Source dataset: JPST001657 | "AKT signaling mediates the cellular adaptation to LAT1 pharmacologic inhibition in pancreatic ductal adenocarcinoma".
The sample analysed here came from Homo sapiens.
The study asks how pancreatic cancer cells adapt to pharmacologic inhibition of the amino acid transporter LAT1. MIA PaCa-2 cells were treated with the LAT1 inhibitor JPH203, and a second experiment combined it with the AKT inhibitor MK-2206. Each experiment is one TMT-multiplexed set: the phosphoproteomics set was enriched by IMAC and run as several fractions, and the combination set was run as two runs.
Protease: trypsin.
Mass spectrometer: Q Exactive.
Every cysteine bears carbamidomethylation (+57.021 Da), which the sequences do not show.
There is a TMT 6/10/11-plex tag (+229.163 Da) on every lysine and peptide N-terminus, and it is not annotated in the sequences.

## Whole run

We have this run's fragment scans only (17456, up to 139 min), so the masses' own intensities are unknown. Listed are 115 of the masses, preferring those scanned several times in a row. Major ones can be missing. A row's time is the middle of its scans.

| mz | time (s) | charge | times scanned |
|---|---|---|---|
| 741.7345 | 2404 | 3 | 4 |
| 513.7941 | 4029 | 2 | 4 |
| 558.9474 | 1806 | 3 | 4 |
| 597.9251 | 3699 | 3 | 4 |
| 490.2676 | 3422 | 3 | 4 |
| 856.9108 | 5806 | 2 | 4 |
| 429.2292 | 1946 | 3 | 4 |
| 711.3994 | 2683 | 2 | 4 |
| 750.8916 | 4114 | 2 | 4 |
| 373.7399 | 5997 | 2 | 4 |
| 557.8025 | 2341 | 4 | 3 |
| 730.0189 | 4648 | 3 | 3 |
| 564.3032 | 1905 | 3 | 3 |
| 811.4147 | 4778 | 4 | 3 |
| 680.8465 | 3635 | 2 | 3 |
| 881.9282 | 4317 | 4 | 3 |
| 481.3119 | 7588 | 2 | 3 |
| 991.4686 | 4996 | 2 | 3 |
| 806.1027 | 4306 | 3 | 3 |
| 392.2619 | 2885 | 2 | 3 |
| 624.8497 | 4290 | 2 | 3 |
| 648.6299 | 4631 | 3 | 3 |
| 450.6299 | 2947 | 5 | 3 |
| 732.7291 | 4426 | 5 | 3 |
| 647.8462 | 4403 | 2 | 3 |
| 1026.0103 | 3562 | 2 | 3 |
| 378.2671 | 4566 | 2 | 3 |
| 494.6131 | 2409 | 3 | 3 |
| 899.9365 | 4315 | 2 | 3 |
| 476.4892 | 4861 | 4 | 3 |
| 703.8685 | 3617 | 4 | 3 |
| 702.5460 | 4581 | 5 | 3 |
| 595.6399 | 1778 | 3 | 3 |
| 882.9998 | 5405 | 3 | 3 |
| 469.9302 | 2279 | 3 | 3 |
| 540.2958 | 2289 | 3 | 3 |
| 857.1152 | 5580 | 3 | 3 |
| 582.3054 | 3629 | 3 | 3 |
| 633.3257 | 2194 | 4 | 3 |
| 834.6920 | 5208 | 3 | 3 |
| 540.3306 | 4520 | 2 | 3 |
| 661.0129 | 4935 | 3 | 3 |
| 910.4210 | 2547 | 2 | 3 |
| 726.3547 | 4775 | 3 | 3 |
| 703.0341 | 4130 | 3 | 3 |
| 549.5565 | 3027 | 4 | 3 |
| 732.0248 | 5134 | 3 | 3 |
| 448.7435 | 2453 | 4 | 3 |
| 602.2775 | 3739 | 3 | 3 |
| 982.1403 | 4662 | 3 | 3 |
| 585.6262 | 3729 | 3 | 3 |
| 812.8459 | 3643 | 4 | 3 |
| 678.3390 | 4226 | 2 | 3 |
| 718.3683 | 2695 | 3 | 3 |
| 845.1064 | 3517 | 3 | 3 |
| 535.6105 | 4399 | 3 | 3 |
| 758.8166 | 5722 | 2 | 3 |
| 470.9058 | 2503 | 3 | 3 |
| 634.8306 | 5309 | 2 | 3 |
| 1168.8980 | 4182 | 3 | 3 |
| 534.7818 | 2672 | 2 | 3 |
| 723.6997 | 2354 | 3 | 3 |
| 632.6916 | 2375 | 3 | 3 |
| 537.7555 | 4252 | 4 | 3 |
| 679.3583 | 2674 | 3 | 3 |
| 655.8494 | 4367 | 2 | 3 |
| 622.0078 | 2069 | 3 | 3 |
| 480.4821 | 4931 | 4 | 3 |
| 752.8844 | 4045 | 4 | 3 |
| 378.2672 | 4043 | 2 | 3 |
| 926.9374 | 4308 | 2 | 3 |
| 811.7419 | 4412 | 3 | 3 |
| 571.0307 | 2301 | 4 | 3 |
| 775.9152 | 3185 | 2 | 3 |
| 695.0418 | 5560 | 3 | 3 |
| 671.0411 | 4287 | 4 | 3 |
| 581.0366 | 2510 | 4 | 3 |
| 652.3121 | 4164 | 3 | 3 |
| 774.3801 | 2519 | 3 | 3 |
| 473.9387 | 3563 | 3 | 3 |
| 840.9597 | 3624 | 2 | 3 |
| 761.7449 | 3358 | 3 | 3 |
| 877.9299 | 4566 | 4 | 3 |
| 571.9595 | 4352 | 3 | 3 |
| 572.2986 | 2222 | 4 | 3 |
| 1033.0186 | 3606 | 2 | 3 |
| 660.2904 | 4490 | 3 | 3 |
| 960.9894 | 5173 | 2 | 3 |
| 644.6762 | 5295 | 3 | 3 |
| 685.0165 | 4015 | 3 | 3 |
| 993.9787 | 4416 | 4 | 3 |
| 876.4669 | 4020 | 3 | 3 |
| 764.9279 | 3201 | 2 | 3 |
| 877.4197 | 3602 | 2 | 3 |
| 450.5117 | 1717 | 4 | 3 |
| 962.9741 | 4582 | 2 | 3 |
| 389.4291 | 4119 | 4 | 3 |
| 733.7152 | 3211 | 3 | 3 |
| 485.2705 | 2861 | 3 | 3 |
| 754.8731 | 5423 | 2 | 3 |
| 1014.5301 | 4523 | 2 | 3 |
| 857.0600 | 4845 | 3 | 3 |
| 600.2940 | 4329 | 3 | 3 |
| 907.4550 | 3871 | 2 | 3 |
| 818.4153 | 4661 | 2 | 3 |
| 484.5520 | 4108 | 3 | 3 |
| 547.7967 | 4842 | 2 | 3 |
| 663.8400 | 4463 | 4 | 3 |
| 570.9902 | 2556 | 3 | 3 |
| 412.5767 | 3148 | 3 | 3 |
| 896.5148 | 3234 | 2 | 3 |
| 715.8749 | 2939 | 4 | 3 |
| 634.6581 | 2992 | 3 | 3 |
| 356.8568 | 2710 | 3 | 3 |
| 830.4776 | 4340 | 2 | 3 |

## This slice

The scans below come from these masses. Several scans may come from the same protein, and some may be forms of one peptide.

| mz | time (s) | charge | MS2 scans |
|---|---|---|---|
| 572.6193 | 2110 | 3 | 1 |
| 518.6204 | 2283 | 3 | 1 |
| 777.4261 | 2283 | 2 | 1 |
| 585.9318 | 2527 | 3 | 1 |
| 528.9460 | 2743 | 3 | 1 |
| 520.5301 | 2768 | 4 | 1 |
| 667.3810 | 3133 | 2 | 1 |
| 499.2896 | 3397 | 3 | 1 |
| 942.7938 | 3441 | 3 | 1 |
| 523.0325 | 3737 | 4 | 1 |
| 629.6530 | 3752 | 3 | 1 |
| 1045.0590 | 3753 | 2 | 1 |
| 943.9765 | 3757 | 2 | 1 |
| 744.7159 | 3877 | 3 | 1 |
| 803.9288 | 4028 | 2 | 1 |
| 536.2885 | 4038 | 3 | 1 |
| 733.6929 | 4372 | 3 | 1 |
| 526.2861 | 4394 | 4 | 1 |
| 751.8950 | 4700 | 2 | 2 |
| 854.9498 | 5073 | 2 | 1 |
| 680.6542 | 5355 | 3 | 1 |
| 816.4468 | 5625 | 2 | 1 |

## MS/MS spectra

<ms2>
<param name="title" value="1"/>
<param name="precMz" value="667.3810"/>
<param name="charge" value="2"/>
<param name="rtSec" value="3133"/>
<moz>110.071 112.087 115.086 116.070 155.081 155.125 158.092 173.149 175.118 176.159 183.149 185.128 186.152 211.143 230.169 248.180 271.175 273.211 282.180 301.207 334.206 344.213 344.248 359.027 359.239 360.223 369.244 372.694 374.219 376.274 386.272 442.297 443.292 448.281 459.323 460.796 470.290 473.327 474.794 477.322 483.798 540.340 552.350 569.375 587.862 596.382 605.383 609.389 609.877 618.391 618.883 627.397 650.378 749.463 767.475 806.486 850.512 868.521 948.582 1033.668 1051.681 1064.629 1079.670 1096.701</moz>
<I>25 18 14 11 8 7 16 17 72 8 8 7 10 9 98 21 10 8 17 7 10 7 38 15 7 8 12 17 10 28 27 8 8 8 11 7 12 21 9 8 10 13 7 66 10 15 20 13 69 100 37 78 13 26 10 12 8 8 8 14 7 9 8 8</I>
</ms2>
Leading candidate: RTPT(ph)PLALR [70%]; RT(ph)PTPLALR [25%]
The fragments leave the site open.
Fragment annotation (best match): 112.09 imm(R-NH3), 158.09 y1-NH3, 175.12 y1, 230.17 tag ion, 271.18 y2-NH3, 282.18 int. PLA, 334.21 b4-H3PO4++, 359.24 y3, 386.27 b1, 459.32 a2, 470.29 b2-NH3, 474.79 b7-H3PO4++, 552.35 y5-NH3, 569.38 y5, 618.39 parent-H3PO4++, 749.46 y7-H3PO4, 850.51 y8-H3PO4, 948.58 b7-H3PO4

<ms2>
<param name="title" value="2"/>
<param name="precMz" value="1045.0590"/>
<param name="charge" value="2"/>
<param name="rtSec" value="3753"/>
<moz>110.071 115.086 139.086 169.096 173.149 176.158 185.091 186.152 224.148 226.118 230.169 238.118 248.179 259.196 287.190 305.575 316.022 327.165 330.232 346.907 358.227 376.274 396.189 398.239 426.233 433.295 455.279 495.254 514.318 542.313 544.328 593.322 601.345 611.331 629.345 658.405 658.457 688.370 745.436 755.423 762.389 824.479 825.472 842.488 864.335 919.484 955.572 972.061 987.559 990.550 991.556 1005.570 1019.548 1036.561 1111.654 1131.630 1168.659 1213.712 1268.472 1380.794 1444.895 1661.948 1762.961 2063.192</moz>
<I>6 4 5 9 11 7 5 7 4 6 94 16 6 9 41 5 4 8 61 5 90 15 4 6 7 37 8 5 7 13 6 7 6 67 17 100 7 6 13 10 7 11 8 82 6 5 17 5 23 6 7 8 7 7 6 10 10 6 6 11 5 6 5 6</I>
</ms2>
Leading candidate: GAPSS(ph)PATGVLPSPQGK [60%]; GAPSSPAT(ph)GVLPSPQGK [40%]
The fragments leave the site open.
Fragment annotation (best match): 169.10 int. AP, 185.09 int. PS, 226.12 int. PQ, 230.17 tag ion, 259.20 a1, 287.19 b1, 327.17 int. PATG, 330.23 a2, 358.23 b2, 376.27 y1, 426.23 int. PATGV, 433.30 y2, 455.28 b3, 514.32 a4, 542.31 b4, 544.33 y3-NH3, 611.33 b5-H3PO4, 658.41 y4, 745.44 y5, 824.48 y6-H2O, 842.49 y6, 955.57 y7, 1036.56 b10-H3PO4, 1111.65 y9, 1380.79 y12

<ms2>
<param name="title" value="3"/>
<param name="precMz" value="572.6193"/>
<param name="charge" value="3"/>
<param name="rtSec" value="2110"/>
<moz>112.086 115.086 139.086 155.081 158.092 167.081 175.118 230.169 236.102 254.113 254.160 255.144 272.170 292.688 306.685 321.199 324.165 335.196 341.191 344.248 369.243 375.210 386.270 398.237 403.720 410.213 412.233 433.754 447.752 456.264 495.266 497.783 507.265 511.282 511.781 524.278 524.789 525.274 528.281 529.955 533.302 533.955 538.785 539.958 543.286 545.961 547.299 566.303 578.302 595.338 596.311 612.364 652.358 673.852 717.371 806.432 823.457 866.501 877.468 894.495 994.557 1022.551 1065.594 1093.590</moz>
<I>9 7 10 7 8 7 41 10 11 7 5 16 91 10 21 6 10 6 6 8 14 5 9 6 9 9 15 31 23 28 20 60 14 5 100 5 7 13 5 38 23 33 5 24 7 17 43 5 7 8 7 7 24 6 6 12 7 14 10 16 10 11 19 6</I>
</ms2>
Leading candidate: RPEGPGAQAPSS(ph)PR [98%]
Fragment annotation: 112.09 imm(R-NH3), 155.08 int. GP, 158.09 y1-NH3, 175.12 y1, 230.17 tag ion, 254.16 y2-H2O, 255.14 y2-NH3, 272.17 y2, 306.69 b3++, 335.20 b4++, 341.19 y3-H3PO4, 375.21 b5-NH3++, 386.27 b1, 403.72 b6-NH3++, 412.23 b6++, 447.75 b7++, 511.78 b8++, 525.27 y5-H3PO4, 538.79 b9-NH3++, 539.96 parent-H3PO4+++, 547.30 b9++, 595.34 b3-NH3, 596.31 y6-H3PO4, 612.36 b3, 652.36 b4-NH3, 673.85 b12-H3PO4++, 806.43 b6-NH3, 823.46 b6, 866.50 a7, 877.47 b7-NH3, 894.50 b7, 994.56 a8, 1022.55 b8, 1065.59 a9, 1093.59 b9

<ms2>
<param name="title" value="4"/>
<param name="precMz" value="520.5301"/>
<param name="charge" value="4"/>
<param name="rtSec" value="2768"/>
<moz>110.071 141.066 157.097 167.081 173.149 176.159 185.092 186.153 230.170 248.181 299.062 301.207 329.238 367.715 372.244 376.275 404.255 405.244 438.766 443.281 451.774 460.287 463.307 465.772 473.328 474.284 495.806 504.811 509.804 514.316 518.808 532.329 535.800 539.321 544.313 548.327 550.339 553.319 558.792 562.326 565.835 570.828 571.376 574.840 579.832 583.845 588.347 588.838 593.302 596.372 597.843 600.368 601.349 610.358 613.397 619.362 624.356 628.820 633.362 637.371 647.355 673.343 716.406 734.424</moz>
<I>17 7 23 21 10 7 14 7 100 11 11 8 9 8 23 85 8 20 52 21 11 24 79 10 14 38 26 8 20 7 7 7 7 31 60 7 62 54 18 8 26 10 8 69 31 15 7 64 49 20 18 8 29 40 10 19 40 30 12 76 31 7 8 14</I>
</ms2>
Leading candidate: VQRPPS(ph)AASAAPSSSK [99%]
Fragment annotation: 157.10 int. PS-CO, 167.08 int. PS-H2O, 185.09 int. PS, 230.17 tag ion, 329.24 b1, 367.72 y5++, 376.28 y1, 404.26 b5++, 438.77 b6-H3PO4++, 463.31 y2, 474.28 b7-H3PO4++, 509.80 b8-H3PO4++, 532.33 y3-H2O, 550.34 y3, 553.32 b9-H3PO4++, 558.79 b8++, 588.84 b10-H3PO4++, 593.30 b9-H2O++, 596.37 b3-NH3, 613.40 b3, 619.36 y4-H2O, 624.36 b11-H3PO4++, 628.82 b10-H2O++, 637.37 y4, 673.34 b11++, 734.42 y5

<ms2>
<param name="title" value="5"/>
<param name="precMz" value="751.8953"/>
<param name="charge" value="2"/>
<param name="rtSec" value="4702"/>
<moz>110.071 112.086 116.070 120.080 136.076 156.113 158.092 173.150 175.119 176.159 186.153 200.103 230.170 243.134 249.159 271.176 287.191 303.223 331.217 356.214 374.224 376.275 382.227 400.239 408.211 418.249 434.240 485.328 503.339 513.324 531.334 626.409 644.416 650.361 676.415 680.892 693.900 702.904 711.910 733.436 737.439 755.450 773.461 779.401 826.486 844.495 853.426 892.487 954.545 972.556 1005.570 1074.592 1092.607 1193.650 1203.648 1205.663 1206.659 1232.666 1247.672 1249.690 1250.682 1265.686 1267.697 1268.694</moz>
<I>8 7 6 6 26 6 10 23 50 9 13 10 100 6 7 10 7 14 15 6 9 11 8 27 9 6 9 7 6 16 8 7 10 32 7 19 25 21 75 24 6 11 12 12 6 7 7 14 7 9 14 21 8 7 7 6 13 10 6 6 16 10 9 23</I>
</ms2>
Leading candidate: TS(ph)IIEAQYLR [98%]
Fragment annotation: 112.09 imm(R-NH3), 136.08 imm(Y), 158.09 y1-NH3, 175.12 y1, 230.17 tag ion, 271.18 y2-NH3, 303.22 a1, 331.22 b1, 356.21 int. IIE, 400.24 b2-H3PO4, 434.24 y3-NH3, 513.32 b3-H3PO4, 626.41 b4-H3PO4, 650.36 y5, 702.90 parent-H3PO4++, 755.45 b5-H3PO4, 779.40 y6, 826.49 b6-H3PO4, 853.43 b5, 892.49 y7, 954.55 b7-H3PO4, 1005.57 y8, 1074.59 y9-H3PO4

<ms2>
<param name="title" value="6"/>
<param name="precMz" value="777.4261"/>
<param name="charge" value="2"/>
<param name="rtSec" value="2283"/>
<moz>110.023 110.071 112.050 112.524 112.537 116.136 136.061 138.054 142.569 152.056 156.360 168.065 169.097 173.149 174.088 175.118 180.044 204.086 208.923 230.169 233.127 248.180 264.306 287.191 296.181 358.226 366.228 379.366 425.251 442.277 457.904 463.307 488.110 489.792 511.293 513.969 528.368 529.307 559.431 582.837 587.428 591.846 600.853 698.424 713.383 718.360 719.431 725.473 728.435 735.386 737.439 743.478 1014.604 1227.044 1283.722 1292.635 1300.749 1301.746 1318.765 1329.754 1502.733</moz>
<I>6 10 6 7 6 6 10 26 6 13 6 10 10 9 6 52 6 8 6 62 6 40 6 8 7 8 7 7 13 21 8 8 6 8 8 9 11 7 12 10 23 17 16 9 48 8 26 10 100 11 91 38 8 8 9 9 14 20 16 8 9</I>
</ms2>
Leading candidate: KSS(ph)PSSPAVR [95%]
Fragment annotation: 175.12 y1, 230.17 tag ion, 425.25 y4-NH3, 442.28 y4, 511.29 y5-H2O, 529.31 y5, 559.43 a1, 587.43 b1, 591.85 b8-H3PO4++, 728.44 parent-H3PO4++, 743.48 b3-H3PO4, 1014.60 b6-H3PO4

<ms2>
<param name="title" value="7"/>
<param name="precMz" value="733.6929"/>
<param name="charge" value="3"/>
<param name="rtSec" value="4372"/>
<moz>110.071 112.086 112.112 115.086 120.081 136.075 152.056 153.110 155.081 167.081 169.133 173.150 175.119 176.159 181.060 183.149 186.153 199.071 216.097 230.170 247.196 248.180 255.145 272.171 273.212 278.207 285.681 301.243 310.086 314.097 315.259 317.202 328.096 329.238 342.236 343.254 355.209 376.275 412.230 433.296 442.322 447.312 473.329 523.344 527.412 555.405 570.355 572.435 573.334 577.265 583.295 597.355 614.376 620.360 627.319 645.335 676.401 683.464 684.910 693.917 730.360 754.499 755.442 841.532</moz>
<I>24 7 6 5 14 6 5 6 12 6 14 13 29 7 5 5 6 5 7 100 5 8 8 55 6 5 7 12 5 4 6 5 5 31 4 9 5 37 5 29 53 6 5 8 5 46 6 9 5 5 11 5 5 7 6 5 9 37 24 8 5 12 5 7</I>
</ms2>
Leading candidate: VLLQASQDENFGNTT(ph)PR [95%]
Fragment annotation: 112.09 imm(R-NH3), 120.08 imm(F), 175.12 y1, 230.17 tag ion, 255.15 y2-NH3, 272.17 y2, 301.24 a1, 329.24 b1, 355.21 y3-H3PO4, 442.32 b2, 527.41 a3, 555.41 b3, 627.32 y6-H3PO4, 683.46 b4, 754.50 b5, 841.53 b6

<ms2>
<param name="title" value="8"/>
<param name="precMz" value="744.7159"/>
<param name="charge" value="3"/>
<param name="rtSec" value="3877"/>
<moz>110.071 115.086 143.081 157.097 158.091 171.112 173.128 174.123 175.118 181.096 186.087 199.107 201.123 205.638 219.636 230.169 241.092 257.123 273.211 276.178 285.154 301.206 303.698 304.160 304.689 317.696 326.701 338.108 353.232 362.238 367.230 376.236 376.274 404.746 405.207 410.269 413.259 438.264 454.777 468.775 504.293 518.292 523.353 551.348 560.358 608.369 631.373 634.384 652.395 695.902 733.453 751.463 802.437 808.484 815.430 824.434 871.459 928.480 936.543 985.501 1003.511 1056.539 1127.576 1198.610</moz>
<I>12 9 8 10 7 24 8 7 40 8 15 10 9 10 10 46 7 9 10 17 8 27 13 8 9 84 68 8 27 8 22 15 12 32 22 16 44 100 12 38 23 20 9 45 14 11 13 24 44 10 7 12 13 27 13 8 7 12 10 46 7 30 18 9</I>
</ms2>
Leading candidate: AHLTVGQAAAGGS(ph)GNLLTER [99%]
Fragment annotation: 110.07 imm(H), 115.09 int. AA-CO, 143.08 int. AA, 157.10 int. VG, 158.09 y1-NH3, 173.13 int. TV-CO, 175.12 y1, 186.09 int. GQ, 201.12 int. TV, 219.64 b2++, 230.17 tag ion, 257.12 int. GQA, 273.21 a1, 276.18 b3++, 285.15 int. VGQ, 301.21 b1, 304.16 y2, 317.70 b4-H2O++, 326.70 b4++, 367.23 b5-H2O++, 376.24 b5++, 404.75 b6++, 405.21 y3, 410.27 a2, 438.26 b2, 468.78 b7++, 504.29 b8++, 518.29 y4, 523.35 a3, 551.35 b3, 631.37 y5, 634.38 b4-H2O, 652.40 b4, 733.45 b5-H2O, 751.46 b5, 802.44 y7, 808.48 b6, 871.46 y8-H3PO4, 928.48 y9-H3PO4, 936.54 b7, 985.50 y10-H3PO4, 1056.54 y11-H3PO4, 1127.58 y12-H3PO4, 1198.61 y13-H3PO4

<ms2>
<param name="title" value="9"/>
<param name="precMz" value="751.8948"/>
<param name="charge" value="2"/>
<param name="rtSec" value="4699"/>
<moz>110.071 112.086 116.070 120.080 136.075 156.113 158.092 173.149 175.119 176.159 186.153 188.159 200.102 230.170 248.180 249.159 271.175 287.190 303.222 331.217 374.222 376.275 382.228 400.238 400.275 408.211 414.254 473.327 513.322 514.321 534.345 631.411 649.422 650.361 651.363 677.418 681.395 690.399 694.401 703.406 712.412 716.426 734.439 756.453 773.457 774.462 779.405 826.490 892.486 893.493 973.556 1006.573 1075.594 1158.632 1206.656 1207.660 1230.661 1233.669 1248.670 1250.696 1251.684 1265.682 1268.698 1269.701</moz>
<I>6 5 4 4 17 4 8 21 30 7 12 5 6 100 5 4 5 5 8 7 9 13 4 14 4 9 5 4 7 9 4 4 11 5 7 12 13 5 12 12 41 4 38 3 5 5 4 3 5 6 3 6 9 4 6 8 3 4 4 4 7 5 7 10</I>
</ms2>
Same precursor as scan 5 and at about the same time. The peaks in common include that scan's b1, y1, y5, y6 and y7.
Leading candidate: TS(ph)IIEAQYLR [95%]
Fragment annotation: 112.09 imm(R-NH3), 136.08 imm(Y), 158.09 y1-NH3, 175.12 y1, 230.17 tag ion, 271.18 y2-NH3, 303.22 a1, 331.22 b1, 400.24 b2-H3PO4, 513.32 b3-H3PO4, 650.36 y5, 779.41 y6, 826.49 b6-H3PO4, 892.49 y7

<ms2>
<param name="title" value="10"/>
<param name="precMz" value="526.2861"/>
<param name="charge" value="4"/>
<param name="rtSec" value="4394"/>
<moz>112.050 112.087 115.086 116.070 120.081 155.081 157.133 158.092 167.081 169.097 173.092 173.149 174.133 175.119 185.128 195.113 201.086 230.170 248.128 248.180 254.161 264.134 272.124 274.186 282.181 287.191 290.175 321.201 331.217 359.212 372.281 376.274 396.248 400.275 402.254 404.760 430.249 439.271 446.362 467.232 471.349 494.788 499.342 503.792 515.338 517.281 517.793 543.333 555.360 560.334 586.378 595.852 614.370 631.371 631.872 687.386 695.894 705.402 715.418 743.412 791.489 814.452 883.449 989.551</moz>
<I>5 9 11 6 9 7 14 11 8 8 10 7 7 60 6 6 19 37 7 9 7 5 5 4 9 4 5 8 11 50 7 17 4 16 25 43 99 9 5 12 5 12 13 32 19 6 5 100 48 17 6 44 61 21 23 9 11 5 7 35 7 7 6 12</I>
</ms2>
Leading candidate: EALAEAALES(ph)PRPALVR [99%]
Fragment annotation: 112.09 imm(R-NH3), 157.13 int. AL-CO, 158.09 y1-NH3, 169.10 int. PA, 173.09 int. AE-CO, 175.12 y1, 185.13 int. AL, 201.09 int. AE, 230.17 tag ion, 254.16 int. PR, 272.12 int. AEA, 274.19 y2, 282.18 int. PAL, 331.22 a1, 359.21 b1, 396.25 y7-NH3++, 402.25 a2, 404.76 y7++, 430.25 b2, 439.27 y8-H3PO4++, 503.79 y9-H3PO4++, 515.34 a3, 543.33 b3, 555.36 y5, 560.33 y10-H3PO4++, 586.38 a4, 595.85 y11-H3PO4++, 614.37 b4, 631.37 y12-H3PO4++, 631.87 y12-H3PO4++ isotope, 695.89 y13-H3PO4++, 715.42 a5, 743.41 b5, 791.49 y7-NH3, 814.45 b6

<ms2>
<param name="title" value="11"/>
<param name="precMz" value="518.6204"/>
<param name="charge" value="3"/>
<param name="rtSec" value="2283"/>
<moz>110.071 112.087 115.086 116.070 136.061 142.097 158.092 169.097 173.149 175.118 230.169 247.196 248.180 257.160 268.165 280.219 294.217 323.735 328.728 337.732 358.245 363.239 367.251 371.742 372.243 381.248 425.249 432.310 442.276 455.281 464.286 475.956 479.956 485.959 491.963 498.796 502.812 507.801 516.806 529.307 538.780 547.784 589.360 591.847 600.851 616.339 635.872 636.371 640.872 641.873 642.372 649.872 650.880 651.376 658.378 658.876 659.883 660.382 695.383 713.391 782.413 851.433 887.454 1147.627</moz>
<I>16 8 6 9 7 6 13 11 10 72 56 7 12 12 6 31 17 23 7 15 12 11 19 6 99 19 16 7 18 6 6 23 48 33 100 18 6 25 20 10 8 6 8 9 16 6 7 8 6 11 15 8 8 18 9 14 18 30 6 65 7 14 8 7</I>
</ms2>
The same neutral mass as scan 6, in a different charge state and at about the same time. Recurring here: that scan's y1, y4 and y5.
Leading candidate: KSS(ph)PSSPAVR [95%]
Fragment annotation: 112.09 imm(R-NH3), 158.09 y1-NH3, 175.12 y1, 230.17 tag ion, 257.16 y2-NH3, 268.17 int. PAV, 294.22 b1++, 328.73 b2-H2O++, 337.73 b2++, 372.24 b3-H3PO4++, 425.25 y4-NH3, 442.28 y4, 464.29 b5-H3PO4++, 485.96 parent-H3PO4+++, 507.80 b6-H3PO4++, 529.31 y5, 547.78 b6-H2O++, 591.85 b8-H3PO4++, 616.34 y6, 695.38 y7-H2O, 713.39 y7, 782.41 y8-H3PO4

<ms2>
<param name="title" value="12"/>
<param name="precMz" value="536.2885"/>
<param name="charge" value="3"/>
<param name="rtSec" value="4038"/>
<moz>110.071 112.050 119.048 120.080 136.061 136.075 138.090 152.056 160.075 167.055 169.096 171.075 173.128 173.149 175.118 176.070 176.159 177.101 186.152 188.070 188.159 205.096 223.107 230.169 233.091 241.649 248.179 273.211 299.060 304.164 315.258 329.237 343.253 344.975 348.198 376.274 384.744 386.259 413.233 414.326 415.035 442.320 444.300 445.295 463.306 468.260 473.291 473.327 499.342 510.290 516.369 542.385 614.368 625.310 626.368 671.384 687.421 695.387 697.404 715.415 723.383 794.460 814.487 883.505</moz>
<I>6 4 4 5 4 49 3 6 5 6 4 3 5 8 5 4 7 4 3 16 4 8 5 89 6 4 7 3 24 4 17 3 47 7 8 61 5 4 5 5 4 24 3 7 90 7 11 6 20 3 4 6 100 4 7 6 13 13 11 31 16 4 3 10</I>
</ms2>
Leading candidate: LVGDTVS(ph)YSK [99%]
Fragment annotation: 136.08 imm(Y), 230.17 tag ion, 315.26 a1, 343.25 b1, 348.20 y4-H3PO4++, 376.27 y1, 414.33 a2, 442.32 b2, 445.30 y2-H2O, 463.31 y2, 499.34 b3, 614.37 b4, 626.37 y3, 687.42 a5, 695.39 y4-H3PO4, 697.40 b5-H2O, 715.42 b5, 794.46 y5-H3PO4, 814.49 b6, 883.51 b7-H3PO4

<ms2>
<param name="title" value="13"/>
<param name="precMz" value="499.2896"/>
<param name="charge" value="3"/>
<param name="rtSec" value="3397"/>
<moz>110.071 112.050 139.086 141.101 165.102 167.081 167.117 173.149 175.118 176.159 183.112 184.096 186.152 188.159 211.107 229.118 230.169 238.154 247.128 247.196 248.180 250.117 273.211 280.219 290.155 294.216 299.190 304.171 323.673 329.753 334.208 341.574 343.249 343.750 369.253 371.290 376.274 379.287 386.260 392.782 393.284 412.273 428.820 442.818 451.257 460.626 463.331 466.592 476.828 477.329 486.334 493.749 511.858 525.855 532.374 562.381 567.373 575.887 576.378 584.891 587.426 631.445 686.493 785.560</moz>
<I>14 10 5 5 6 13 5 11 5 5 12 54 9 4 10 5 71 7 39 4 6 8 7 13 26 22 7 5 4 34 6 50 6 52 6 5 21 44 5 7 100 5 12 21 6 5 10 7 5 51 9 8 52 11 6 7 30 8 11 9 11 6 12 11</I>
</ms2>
Leading candidate: unidentified

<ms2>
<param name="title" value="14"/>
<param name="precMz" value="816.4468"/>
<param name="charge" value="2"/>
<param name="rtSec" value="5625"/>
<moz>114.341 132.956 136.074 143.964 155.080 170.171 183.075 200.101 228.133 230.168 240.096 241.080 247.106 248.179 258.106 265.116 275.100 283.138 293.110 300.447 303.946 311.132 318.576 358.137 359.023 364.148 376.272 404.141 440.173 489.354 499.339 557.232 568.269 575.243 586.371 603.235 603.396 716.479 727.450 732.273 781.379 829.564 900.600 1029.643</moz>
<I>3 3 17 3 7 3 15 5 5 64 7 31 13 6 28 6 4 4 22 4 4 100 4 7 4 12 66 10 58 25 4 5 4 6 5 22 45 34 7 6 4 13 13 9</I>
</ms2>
Leading candidate: not identified

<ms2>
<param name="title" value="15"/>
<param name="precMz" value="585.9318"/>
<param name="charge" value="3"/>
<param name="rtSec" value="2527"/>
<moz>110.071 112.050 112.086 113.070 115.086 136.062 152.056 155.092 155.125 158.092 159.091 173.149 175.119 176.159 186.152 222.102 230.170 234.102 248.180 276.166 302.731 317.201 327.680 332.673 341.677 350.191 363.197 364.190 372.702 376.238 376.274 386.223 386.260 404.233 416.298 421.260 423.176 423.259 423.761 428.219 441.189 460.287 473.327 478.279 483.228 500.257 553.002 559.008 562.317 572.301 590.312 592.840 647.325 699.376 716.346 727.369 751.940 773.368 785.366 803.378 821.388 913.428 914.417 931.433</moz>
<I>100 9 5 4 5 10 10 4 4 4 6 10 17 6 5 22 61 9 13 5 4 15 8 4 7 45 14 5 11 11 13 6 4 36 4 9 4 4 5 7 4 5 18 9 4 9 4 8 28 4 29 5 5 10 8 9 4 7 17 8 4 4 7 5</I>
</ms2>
Leading candidate: SSWHQSS(ph)FHSTR [85%]; SSWHQS(ph)SFHSTR [10%]
The fragments leave the site open.
Fragment annotation (best match): 110.07 imm(H), 112.09 imm(R-NH3), 158.09 y1-NH3, 159.09 imm(W), 175.12 y1, 230.17 tag ion, 276.17 y2, 317.20 b1, 363.20 y3, 364.19 b4++, 376.24 a2, 386.22 b2-H2O, 404.23 b2, 428.22 b5++, 483.23 y4-NH3, 500.26 y4, 562.32 a3, 572.30 b3-H2O, 590.31 b3, 647.33 y5, 699.38 a4, 716.35 y6-H3PO4, 727.37 b4, 803.38 y7-H3PO4, 931.43 y8-H3PO4

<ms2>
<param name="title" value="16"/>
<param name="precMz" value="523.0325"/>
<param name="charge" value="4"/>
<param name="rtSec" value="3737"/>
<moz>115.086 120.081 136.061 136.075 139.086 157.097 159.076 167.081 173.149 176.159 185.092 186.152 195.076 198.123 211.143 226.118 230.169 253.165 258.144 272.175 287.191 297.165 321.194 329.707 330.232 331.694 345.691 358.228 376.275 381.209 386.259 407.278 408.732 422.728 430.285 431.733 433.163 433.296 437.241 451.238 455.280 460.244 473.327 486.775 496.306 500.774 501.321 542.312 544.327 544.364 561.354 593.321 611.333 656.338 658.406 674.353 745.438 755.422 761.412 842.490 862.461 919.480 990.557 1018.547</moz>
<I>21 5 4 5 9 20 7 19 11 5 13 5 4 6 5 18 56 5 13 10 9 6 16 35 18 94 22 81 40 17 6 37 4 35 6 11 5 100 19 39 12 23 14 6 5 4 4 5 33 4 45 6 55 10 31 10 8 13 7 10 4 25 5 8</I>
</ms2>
Leading candidate: GAPSS(ph)PATGVLPSPQGK [95%]
Fragment annotation: 157.10 int. GV, 159.08 int. TG, 167.08 int. PS-H2O, 185.09 int. PS, 198.12 int. PQ-CO, 211.14 int. LP, 226.12 int. PQ, 230.17 tag ion, 258.14 int. TGV, 287.19 b1, 321.19 y4-NH3++, 329.71 y4++, 330.23 a2, 358.23 b2, 376.28 y1, 433.30 y2, 455.28 b3, 542.31 b4, 544.33 y3-NH3, 561.35 y3, 611.33 b5-H3PO4, 658.41 y4, 745.44 y5, 842.49 y6

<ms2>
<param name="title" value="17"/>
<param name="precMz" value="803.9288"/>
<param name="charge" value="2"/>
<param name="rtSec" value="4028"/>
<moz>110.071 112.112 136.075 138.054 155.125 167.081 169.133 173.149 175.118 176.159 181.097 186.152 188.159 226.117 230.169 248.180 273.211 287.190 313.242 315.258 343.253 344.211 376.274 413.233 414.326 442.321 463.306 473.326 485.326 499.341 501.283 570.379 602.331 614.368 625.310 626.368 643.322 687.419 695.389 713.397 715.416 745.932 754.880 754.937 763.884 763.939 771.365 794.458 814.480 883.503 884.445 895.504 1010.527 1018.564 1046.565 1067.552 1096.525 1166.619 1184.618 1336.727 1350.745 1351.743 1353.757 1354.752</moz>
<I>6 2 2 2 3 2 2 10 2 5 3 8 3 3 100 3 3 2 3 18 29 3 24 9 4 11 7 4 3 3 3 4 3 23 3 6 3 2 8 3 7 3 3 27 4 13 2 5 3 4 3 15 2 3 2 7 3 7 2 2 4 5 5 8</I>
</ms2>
Same neutral mass as scan 12, in a different charge state and at about the same time. Shared peaks include scan 12's b2, b3, b4, b5, b6, y1, y2 and y3.
Leading candidate: LVGDTVS(ph)YSK [99%]
Fragment annotation: 136.08 imm(Y), 230.17 tag ion, 315.26 a1, 343.25 b1, 376.27 y1, 414.33 a2, 442.32 b2, 463.31 y2, 499.34 b3, 614.37 b4, 626.37 y3, 687.42 a5, 695.39 y4-H3PO4, 715.42 b5, 754.94 parent-H3PO4++, 794.46 y5-H3PO4, 814.48 b6, 883.50 b7-H3PO4, 895.50 y6-H3PO4, 1010.53 y7-H3PO4, 1046.57 b8-H3PO4, 1067.55 y8-H3PO4, 1166.62 y9-H3PO4

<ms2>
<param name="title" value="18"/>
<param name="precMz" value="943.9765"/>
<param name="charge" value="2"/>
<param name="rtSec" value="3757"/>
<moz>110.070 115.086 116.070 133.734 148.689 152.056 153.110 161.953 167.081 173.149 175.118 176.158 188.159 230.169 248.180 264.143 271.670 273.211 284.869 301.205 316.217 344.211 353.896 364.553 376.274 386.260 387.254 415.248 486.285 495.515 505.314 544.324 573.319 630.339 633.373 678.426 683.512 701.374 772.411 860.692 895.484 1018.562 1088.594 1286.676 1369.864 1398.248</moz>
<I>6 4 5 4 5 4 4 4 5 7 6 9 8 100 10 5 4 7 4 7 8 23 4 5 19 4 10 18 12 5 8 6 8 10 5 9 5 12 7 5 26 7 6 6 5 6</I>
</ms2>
Leading candidate: NAASGAAMS(ph)LAGAEK [99%]
Fragment annotation: 230.17 tag ion, 316.22 a1, 344.21 b1, 376.27 y1, 387.25 a2, 415.25 b2, 486.29 b3, 505.31 y2, 573.32 b4, 630.34 b5, 633.37 y4, 701.37 b6, 772.41 b7, 1088.59 y9-H3PO4

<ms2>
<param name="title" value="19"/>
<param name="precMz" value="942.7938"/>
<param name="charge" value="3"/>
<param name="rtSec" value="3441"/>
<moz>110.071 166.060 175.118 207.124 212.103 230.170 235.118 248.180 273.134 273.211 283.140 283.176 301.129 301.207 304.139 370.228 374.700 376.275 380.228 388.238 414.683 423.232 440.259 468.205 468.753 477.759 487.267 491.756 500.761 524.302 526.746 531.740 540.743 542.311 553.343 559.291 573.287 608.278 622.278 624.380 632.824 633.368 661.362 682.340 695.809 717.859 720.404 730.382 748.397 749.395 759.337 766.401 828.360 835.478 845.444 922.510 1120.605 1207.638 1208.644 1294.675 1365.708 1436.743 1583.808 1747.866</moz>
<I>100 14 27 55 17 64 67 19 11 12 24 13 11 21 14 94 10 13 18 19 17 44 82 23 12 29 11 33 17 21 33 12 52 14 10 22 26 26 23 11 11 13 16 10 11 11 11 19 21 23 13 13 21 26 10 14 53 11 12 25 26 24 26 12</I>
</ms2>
Leading candidate: AS(ph)PGHSPHYFAASSPTSPNALPPAR [99%]
Fragment annotation: 110.07 imm(H), 175.12 y1, 207.12 int. PH-CO, 212.10 int. PN, 230.17 tag ion, 235.12 int. PH, 273.13 int. HY-CO, 273.21 a1, 283.14 int. PNA, 301.13 int. HY, 301.21 b1, 370.23 b2-H3PO4, 374.70 b6-H3PO4++, 414.68 b6-H2O++, 423.23 y4-NH3, 440.26 y4, 468.21 b2, 491.76 b8-H3PO4++, 524.30 b4-H3PO4, 531.74 b8-H2O++, 540.74 b8++, 553.34 y5, 573.29 b9-H3PO4++, 622.28 b4, 624.38 y6, 661.36 b5-H3PO4, 682.34 b11-H3PO4++, 695.81 b10++, 717.86 b12-H3PO4++, 748.40 b6-H3PO4, 759.34 b5, 828.36 b6-H2O, 835.48 y8, 845.44 b7-H3PO4, 922.51 y9, 1120.61 y11, 1207.64 y12, 1208.64 y12 isotope, 1294.68 y13, 1365.71 y14, 1436.74 y15, 1583.81 y16

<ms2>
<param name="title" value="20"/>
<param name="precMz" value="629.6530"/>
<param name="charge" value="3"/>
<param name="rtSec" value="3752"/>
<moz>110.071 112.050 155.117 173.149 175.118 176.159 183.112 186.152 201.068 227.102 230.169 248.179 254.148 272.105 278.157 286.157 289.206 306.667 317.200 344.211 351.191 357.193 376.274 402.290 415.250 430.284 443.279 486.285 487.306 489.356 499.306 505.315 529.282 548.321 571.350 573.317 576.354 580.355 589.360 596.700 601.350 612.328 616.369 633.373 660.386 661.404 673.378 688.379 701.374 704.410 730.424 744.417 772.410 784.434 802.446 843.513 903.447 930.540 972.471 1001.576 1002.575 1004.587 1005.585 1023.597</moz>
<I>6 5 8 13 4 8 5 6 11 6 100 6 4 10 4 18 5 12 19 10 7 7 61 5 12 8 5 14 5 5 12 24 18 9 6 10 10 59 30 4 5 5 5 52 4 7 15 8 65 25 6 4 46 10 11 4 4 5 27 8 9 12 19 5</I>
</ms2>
Same neutral mass as scan 18, at another charge and at about the same time. Recurring here: that scan's b2, b3, b4, b6, b7, y1, y2 and y4.
Leading candidate: NAASGAAMS(ph)LAGAEK [99%]
Fragment annotation: 230.17 tag ion, 344.21 b1, 376.27 y1, 415.25 b2, 486.29 b3, 487.31 y2-H2O, 505.32 y2, 573.32 b4, 576.35 y3, 612.33 b5-H2O, 633.37 y4, 673.38 a6, 701.37 b6, 704.41 y5, 744.42 a7, 772.41 b7, 903.45 b8, 972.47 b9-H3PO4

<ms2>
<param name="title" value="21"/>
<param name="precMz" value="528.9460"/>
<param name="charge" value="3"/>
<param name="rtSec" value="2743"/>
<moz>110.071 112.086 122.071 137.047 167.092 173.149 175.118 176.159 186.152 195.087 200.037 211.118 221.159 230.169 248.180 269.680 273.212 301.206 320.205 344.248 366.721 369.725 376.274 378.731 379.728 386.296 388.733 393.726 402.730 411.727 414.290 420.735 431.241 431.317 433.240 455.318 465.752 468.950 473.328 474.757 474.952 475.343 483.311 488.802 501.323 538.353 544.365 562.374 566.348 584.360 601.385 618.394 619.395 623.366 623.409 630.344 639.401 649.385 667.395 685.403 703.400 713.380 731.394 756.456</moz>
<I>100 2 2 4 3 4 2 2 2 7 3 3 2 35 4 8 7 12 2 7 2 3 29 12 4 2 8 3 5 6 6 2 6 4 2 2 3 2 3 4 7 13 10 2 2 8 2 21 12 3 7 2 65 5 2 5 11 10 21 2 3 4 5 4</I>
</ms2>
Leading candidate: ALS(ph)M(ox)THGSVK [60%]; ALSM(ox)T(ph)HGSVK [40%]
The fragments leave the site open.
Fragment annotation (best match): 110.07 imm(H), 167.09 int. HG-CO, 195.09 int. HG, 230.17 tag ion, 273.21 a1, 301.21 b1, 369.73 y5-H2O++, 376.27 y1, 378.73 y5++, 386.30 a2, 414.29 b2, 475.34 y2, 483.31 b3-H3PO4, 544.37 y3-H2O, 562.37 y3, 601.39 y4-H2O, 619.40 y4, 630.34 b4-H3PO4, 731.39 b5-H3PO4, 756.46 y5

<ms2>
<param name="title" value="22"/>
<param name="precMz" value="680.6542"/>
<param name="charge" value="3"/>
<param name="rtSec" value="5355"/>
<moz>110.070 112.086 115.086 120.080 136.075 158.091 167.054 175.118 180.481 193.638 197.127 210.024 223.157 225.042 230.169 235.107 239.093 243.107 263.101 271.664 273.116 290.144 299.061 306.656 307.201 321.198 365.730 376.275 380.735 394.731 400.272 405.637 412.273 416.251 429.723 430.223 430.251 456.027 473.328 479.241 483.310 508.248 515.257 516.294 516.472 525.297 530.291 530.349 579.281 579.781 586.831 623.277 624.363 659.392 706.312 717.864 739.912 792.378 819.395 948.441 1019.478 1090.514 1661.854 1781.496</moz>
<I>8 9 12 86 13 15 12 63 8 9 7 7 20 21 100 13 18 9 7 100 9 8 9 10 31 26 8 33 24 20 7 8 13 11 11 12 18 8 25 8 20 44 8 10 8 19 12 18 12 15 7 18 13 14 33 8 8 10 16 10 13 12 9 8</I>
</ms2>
Leading candidate: RSS(ph)VFAAEIM(ox)DAFDR [85%]; RS(ph)SVFAAEIM(ox)DAFDR [15%]
The fragments leave the site open.
Fragment annotation (best match): 112.09 imm(R-NH3), 120.08 imm(F), 158.09 y1-NH3, 175.12 y1, 193.64 b1++, 230.17 tag ion, 271.66 b3-H3PO4++, 273.12 y2-NH3, 290.14 y2, 321.20 b4-H3PO4++, 394.73 b5-H3PO4++, 430.25 b6-H3PO4++, 479.24 b6++, 508.25 y4, 530.29 b8-H3PO4++, 579.28 b8++, 579.78 b8++ isotope, 586.83 b9-H3PO4++, 623.28 y5, 706.31 y6-CH4SO, 717.86 b11-H3PO4++, 819.40 y7-CH4SO, 948.44 y8-CH4SO, 1019.48 y9-CH4SO, 1090.51 y10-CH4SO

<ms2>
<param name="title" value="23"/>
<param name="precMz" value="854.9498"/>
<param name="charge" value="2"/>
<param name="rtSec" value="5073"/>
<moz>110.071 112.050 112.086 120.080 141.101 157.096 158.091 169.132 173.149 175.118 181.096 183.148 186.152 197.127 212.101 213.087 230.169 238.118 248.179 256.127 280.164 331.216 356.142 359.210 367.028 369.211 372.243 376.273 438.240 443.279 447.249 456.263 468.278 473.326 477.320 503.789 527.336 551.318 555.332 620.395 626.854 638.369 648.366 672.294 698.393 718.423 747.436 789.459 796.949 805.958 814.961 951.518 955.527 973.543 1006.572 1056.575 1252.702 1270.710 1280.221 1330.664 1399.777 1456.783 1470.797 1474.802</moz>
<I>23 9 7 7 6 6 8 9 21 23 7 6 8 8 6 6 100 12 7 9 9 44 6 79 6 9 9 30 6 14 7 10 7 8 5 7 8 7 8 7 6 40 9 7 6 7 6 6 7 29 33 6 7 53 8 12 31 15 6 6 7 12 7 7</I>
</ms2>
Leading candidate: EPVT(ph)PSALVLMSR [99%]
Fragment annotation: 112.09 imm(R-NH3), 158.09 y1-NH3, 169.13 int. PV-CO, 175.12 y1, 197.13 int. PV, 230.17 tag ion, 238.12 int. PSA-H2O, 256.13 int. PSA, 331.22 a1, 359.21 b1, 369.21 int. PSAL, 456.26 b2, 468.28 int. PSALV, 527.34 a3, 555.33 b3, 626.85 y12-H3PO4++, 638.37 b4-H3PO4, 718.42 y6, 789.46 y7, 805.96 parent-H3PO4++, 955.53 y9-H2O, 973.54 y9, 1006.57 b8-H3PO4, 1056.58 y10-H3PO4, 1252.70 y12-H3PO4

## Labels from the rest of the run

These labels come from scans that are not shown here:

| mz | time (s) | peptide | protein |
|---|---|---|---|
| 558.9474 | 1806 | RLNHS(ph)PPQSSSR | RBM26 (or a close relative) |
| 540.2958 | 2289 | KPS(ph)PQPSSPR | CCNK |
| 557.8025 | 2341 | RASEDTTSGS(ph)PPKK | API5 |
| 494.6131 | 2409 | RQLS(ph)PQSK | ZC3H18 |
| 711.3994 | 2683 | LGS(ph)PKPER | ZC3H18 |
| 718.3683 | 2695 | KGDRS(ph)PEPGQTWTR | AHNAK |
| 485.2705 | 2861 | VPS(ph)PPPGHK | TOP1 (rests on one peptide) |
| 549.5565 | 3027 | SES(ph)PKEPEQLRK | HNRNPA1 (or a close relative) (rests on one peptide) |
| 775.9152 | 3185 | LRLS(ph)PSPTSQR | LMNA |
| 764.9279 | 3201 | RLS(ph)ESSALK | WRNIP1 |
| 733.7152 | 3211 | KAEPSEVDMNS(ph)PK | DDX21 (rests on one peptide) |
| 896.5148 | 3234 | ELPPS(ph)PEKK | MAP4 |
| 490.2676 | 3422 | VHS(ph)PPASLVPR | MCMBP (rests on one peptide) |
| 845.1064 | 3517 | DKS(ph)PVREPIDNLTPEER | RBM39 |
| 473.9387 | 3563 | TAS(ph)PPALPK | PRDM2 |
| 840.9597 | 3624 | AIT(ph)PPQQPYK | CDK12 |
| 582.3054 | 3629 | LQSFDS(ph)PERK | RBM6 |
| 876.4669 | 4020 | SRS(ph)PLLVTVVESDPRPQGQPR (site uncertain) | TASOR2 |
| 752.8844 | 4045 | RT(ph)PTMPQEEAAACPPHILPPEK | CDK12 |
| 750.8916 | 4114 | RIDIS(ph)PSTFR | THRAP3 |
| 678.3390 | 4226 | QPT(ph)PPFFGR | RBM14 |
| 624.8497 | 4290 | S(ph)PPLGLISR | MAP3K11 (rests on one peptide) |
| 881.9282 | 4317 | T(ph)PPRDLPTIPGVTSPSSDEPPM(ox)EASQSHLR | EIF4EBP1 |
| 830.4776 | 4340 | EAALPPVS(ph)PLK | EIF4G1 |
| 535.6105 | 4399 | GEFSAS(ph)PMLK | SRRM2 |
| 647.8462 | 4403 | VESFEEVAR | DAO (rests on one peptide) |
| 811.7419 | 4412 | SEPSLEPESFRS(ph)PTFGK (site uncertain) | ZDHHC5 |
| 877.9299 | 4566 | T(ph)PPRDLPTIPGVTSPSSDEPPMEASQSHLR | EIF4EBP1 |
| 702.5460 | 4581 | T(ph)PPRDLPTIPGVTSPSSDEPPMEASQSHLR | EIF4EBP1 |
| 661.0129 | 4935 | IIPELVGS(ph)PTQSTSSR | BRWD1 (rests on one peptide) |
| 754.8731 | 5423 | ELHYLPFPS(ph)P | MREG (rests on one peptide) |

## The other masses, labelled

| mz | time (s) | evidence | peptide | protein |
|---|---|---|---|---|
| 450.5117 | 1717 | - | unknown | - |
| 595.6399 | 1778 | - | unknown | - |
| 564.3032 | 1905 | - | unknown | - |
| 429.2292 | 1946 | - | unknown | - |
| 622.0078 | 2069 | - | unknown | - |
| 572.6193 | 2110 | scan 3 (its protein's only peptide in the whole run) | RPEGPGAQAPSS(ph)PR | TXLNA (rests on one peptide) |
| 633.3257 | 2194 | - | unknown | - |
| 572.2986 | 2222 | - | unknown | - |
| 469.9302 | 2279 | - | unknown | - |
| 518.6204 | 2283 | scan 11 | KSS(ph)PSSPAVR | TRAPPC14 |
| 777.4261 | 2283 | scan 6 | KSS(ph)PSSPAVR | TRAPPC14 |
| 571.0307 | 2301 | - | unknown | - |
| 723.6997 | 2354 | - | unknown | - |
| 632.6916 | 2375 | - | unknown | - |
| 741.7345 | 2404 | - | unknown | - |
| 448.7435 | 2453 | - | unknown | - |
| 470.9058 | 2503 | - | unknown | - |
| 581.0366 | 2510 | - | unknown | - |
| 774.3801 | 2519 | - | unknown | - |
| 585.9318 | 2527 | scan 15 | SSWHQSS(ph)FHSTR (site uncertain) | PKP2 |
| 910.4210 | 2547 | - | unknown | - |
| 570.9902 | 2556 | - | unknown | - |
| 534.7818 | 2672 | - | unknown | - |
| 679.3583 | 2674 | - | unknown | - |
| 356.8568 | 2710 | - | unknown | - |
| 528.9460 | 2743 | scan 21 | ALS(ph)M(ox)THGSVK (site uncertain) | SLC20A2 |
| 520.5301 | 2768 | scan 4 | VQRPPS(ph)AASAAPSSSK | NUP188 |
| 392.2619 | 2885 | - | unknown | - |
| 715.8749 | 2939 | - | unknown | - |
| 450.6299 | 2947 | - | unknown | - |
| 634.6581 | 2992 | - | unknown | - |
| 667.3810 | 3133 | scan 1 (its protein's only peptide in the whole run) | RTPT(ph)PLALR (site uncertain) | ANK1 (rests on one peptide) |
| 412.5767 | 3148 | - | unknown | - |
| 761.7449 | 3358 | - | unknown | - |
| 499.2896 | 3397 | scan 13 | unknown | - |
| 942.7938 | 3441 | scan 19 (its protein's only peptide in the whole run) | AS(ph)PGHSPHYFAASSPTSPNALPPAR | NUP210 (rests on one peptide) |
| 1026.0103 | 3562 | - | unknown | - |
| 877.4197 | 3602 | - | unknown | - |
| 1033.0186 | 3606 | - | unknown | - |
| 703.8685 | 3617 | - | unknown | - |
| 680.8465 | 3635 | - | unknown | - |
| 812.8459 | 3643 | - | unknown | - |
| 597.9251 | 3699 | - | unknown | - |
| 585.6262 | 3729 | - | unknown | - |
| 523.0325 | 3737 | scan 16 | GAPSS(ph)PATGVLPSPQGK | NUP188 |
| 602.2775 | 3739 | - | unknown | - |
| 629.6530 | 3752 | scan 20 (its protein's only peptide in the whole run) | NAASGAAMS(ph)LAGAEK | SLC3A2 (rests on one peptide) |
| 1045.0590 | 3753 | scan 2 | GAPSS(ph)PATGVLPSPQGK (site uncertain) | NUP188 |
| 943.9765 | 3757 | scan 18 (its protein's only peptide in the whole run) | NAASGAAMS(ph)LAGAEK | SLC3A2 (rests on one peptide) |
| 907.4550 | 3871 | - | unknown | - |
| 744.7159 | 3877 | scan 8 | AHLTVGQAAAGGS(ph)GNLLTER | PKP2 |
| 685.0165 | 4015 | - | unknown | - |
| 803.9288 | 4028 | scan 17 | LVGDTVS(ph)YSK | SLC20A2 |
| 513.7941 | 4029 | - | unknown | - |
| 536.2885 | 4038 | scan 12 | LVGDTVS(ph)YSK | SLC20A2 |
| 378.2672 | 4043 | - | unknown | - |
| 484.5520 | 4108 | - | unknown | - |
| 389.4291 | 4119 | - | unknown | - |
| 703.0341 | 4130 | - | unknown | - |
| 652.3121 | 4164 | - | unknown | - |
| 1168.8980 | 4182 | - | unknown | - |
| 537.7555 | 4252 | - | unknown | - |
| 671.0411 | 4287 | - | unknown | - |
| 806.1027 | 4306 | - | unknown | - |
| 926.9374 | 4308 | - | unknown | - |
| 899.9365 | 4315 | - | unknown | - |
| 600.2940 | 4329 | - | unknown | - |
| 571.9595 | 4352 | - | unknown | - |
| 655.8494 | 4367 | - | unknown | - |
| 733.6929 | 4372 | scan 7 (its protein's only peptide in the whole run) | VLLQASQDENFGNTT(ph)PR | NUP107 (rests on one peptide) |
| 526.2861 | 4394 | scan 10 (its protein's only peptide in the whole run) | EALAEAALES(ph)PRPALVR | NHERF1 (rests on one peptide) |
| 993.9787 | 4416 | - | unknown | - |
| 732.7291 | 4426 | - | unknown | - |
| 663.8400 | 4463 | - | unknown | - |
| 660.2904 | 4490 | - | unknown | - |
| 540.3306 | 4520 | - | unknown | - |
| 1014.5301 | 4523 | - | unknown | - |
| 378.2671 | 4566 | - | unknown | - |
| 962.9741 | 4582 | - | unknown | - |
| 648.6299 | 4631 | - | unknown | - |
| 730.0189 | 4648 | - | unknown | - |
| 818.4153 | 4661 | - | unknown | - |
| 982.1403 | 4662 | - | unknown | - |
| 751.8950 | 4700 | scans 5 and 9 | TS(ph)IIEAQYLR | PDCD11 |
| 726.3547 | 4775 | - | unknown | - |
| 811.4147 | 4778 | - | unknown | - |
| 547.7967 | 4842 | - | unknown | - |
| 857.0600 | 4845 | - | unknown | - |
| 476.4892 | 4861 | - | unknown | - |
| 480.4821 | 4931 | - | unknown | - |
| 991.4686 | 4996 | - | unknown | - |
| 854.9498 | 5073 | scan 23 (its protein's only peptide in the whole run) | EPVT(ph)PSALVLMSR | AURKB (rests on one peptide) |
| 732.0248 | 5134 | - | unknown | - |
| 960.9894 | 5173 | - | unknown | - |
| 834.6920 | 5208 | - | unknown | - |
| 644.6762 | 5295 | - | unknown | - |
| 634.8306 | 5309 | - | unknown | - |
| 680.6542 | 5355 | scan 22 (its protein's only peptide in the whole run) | RSS(ph)VFAAEIM(ox)DAFDR (site uncertain) | BOK (rests on one peptide) |
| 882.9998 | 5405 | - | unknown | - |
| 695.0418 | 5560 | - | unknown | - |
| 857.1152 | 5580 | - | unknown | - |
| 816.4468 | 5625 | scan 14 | unknown | - |
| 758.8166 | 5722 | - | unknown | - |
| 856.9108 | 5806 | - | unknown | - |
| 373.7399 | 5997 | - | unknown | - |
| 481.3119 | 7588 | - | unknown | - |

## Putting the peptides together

- Scans 2, 4 and 16: 2 peptides of Nucleoporin NUP188 (NUP188, Q5SRE5). These scans cover residues 1518-1533 and 1705-1721 of its 1749 residues.
- Scans 8 and 15: 2 peptides of Plakophilin-2 (PKP2, Q99959). These scans cover residues 288-299 and 317-336 of its 881 residues.
- Scans 12, 17 and 21: 2 peptides of Sodium-dependent phosphate transporter 2 (SLC20A2, Q08357). These scans cover residues 314-323 and 416-425 of its 652 residues.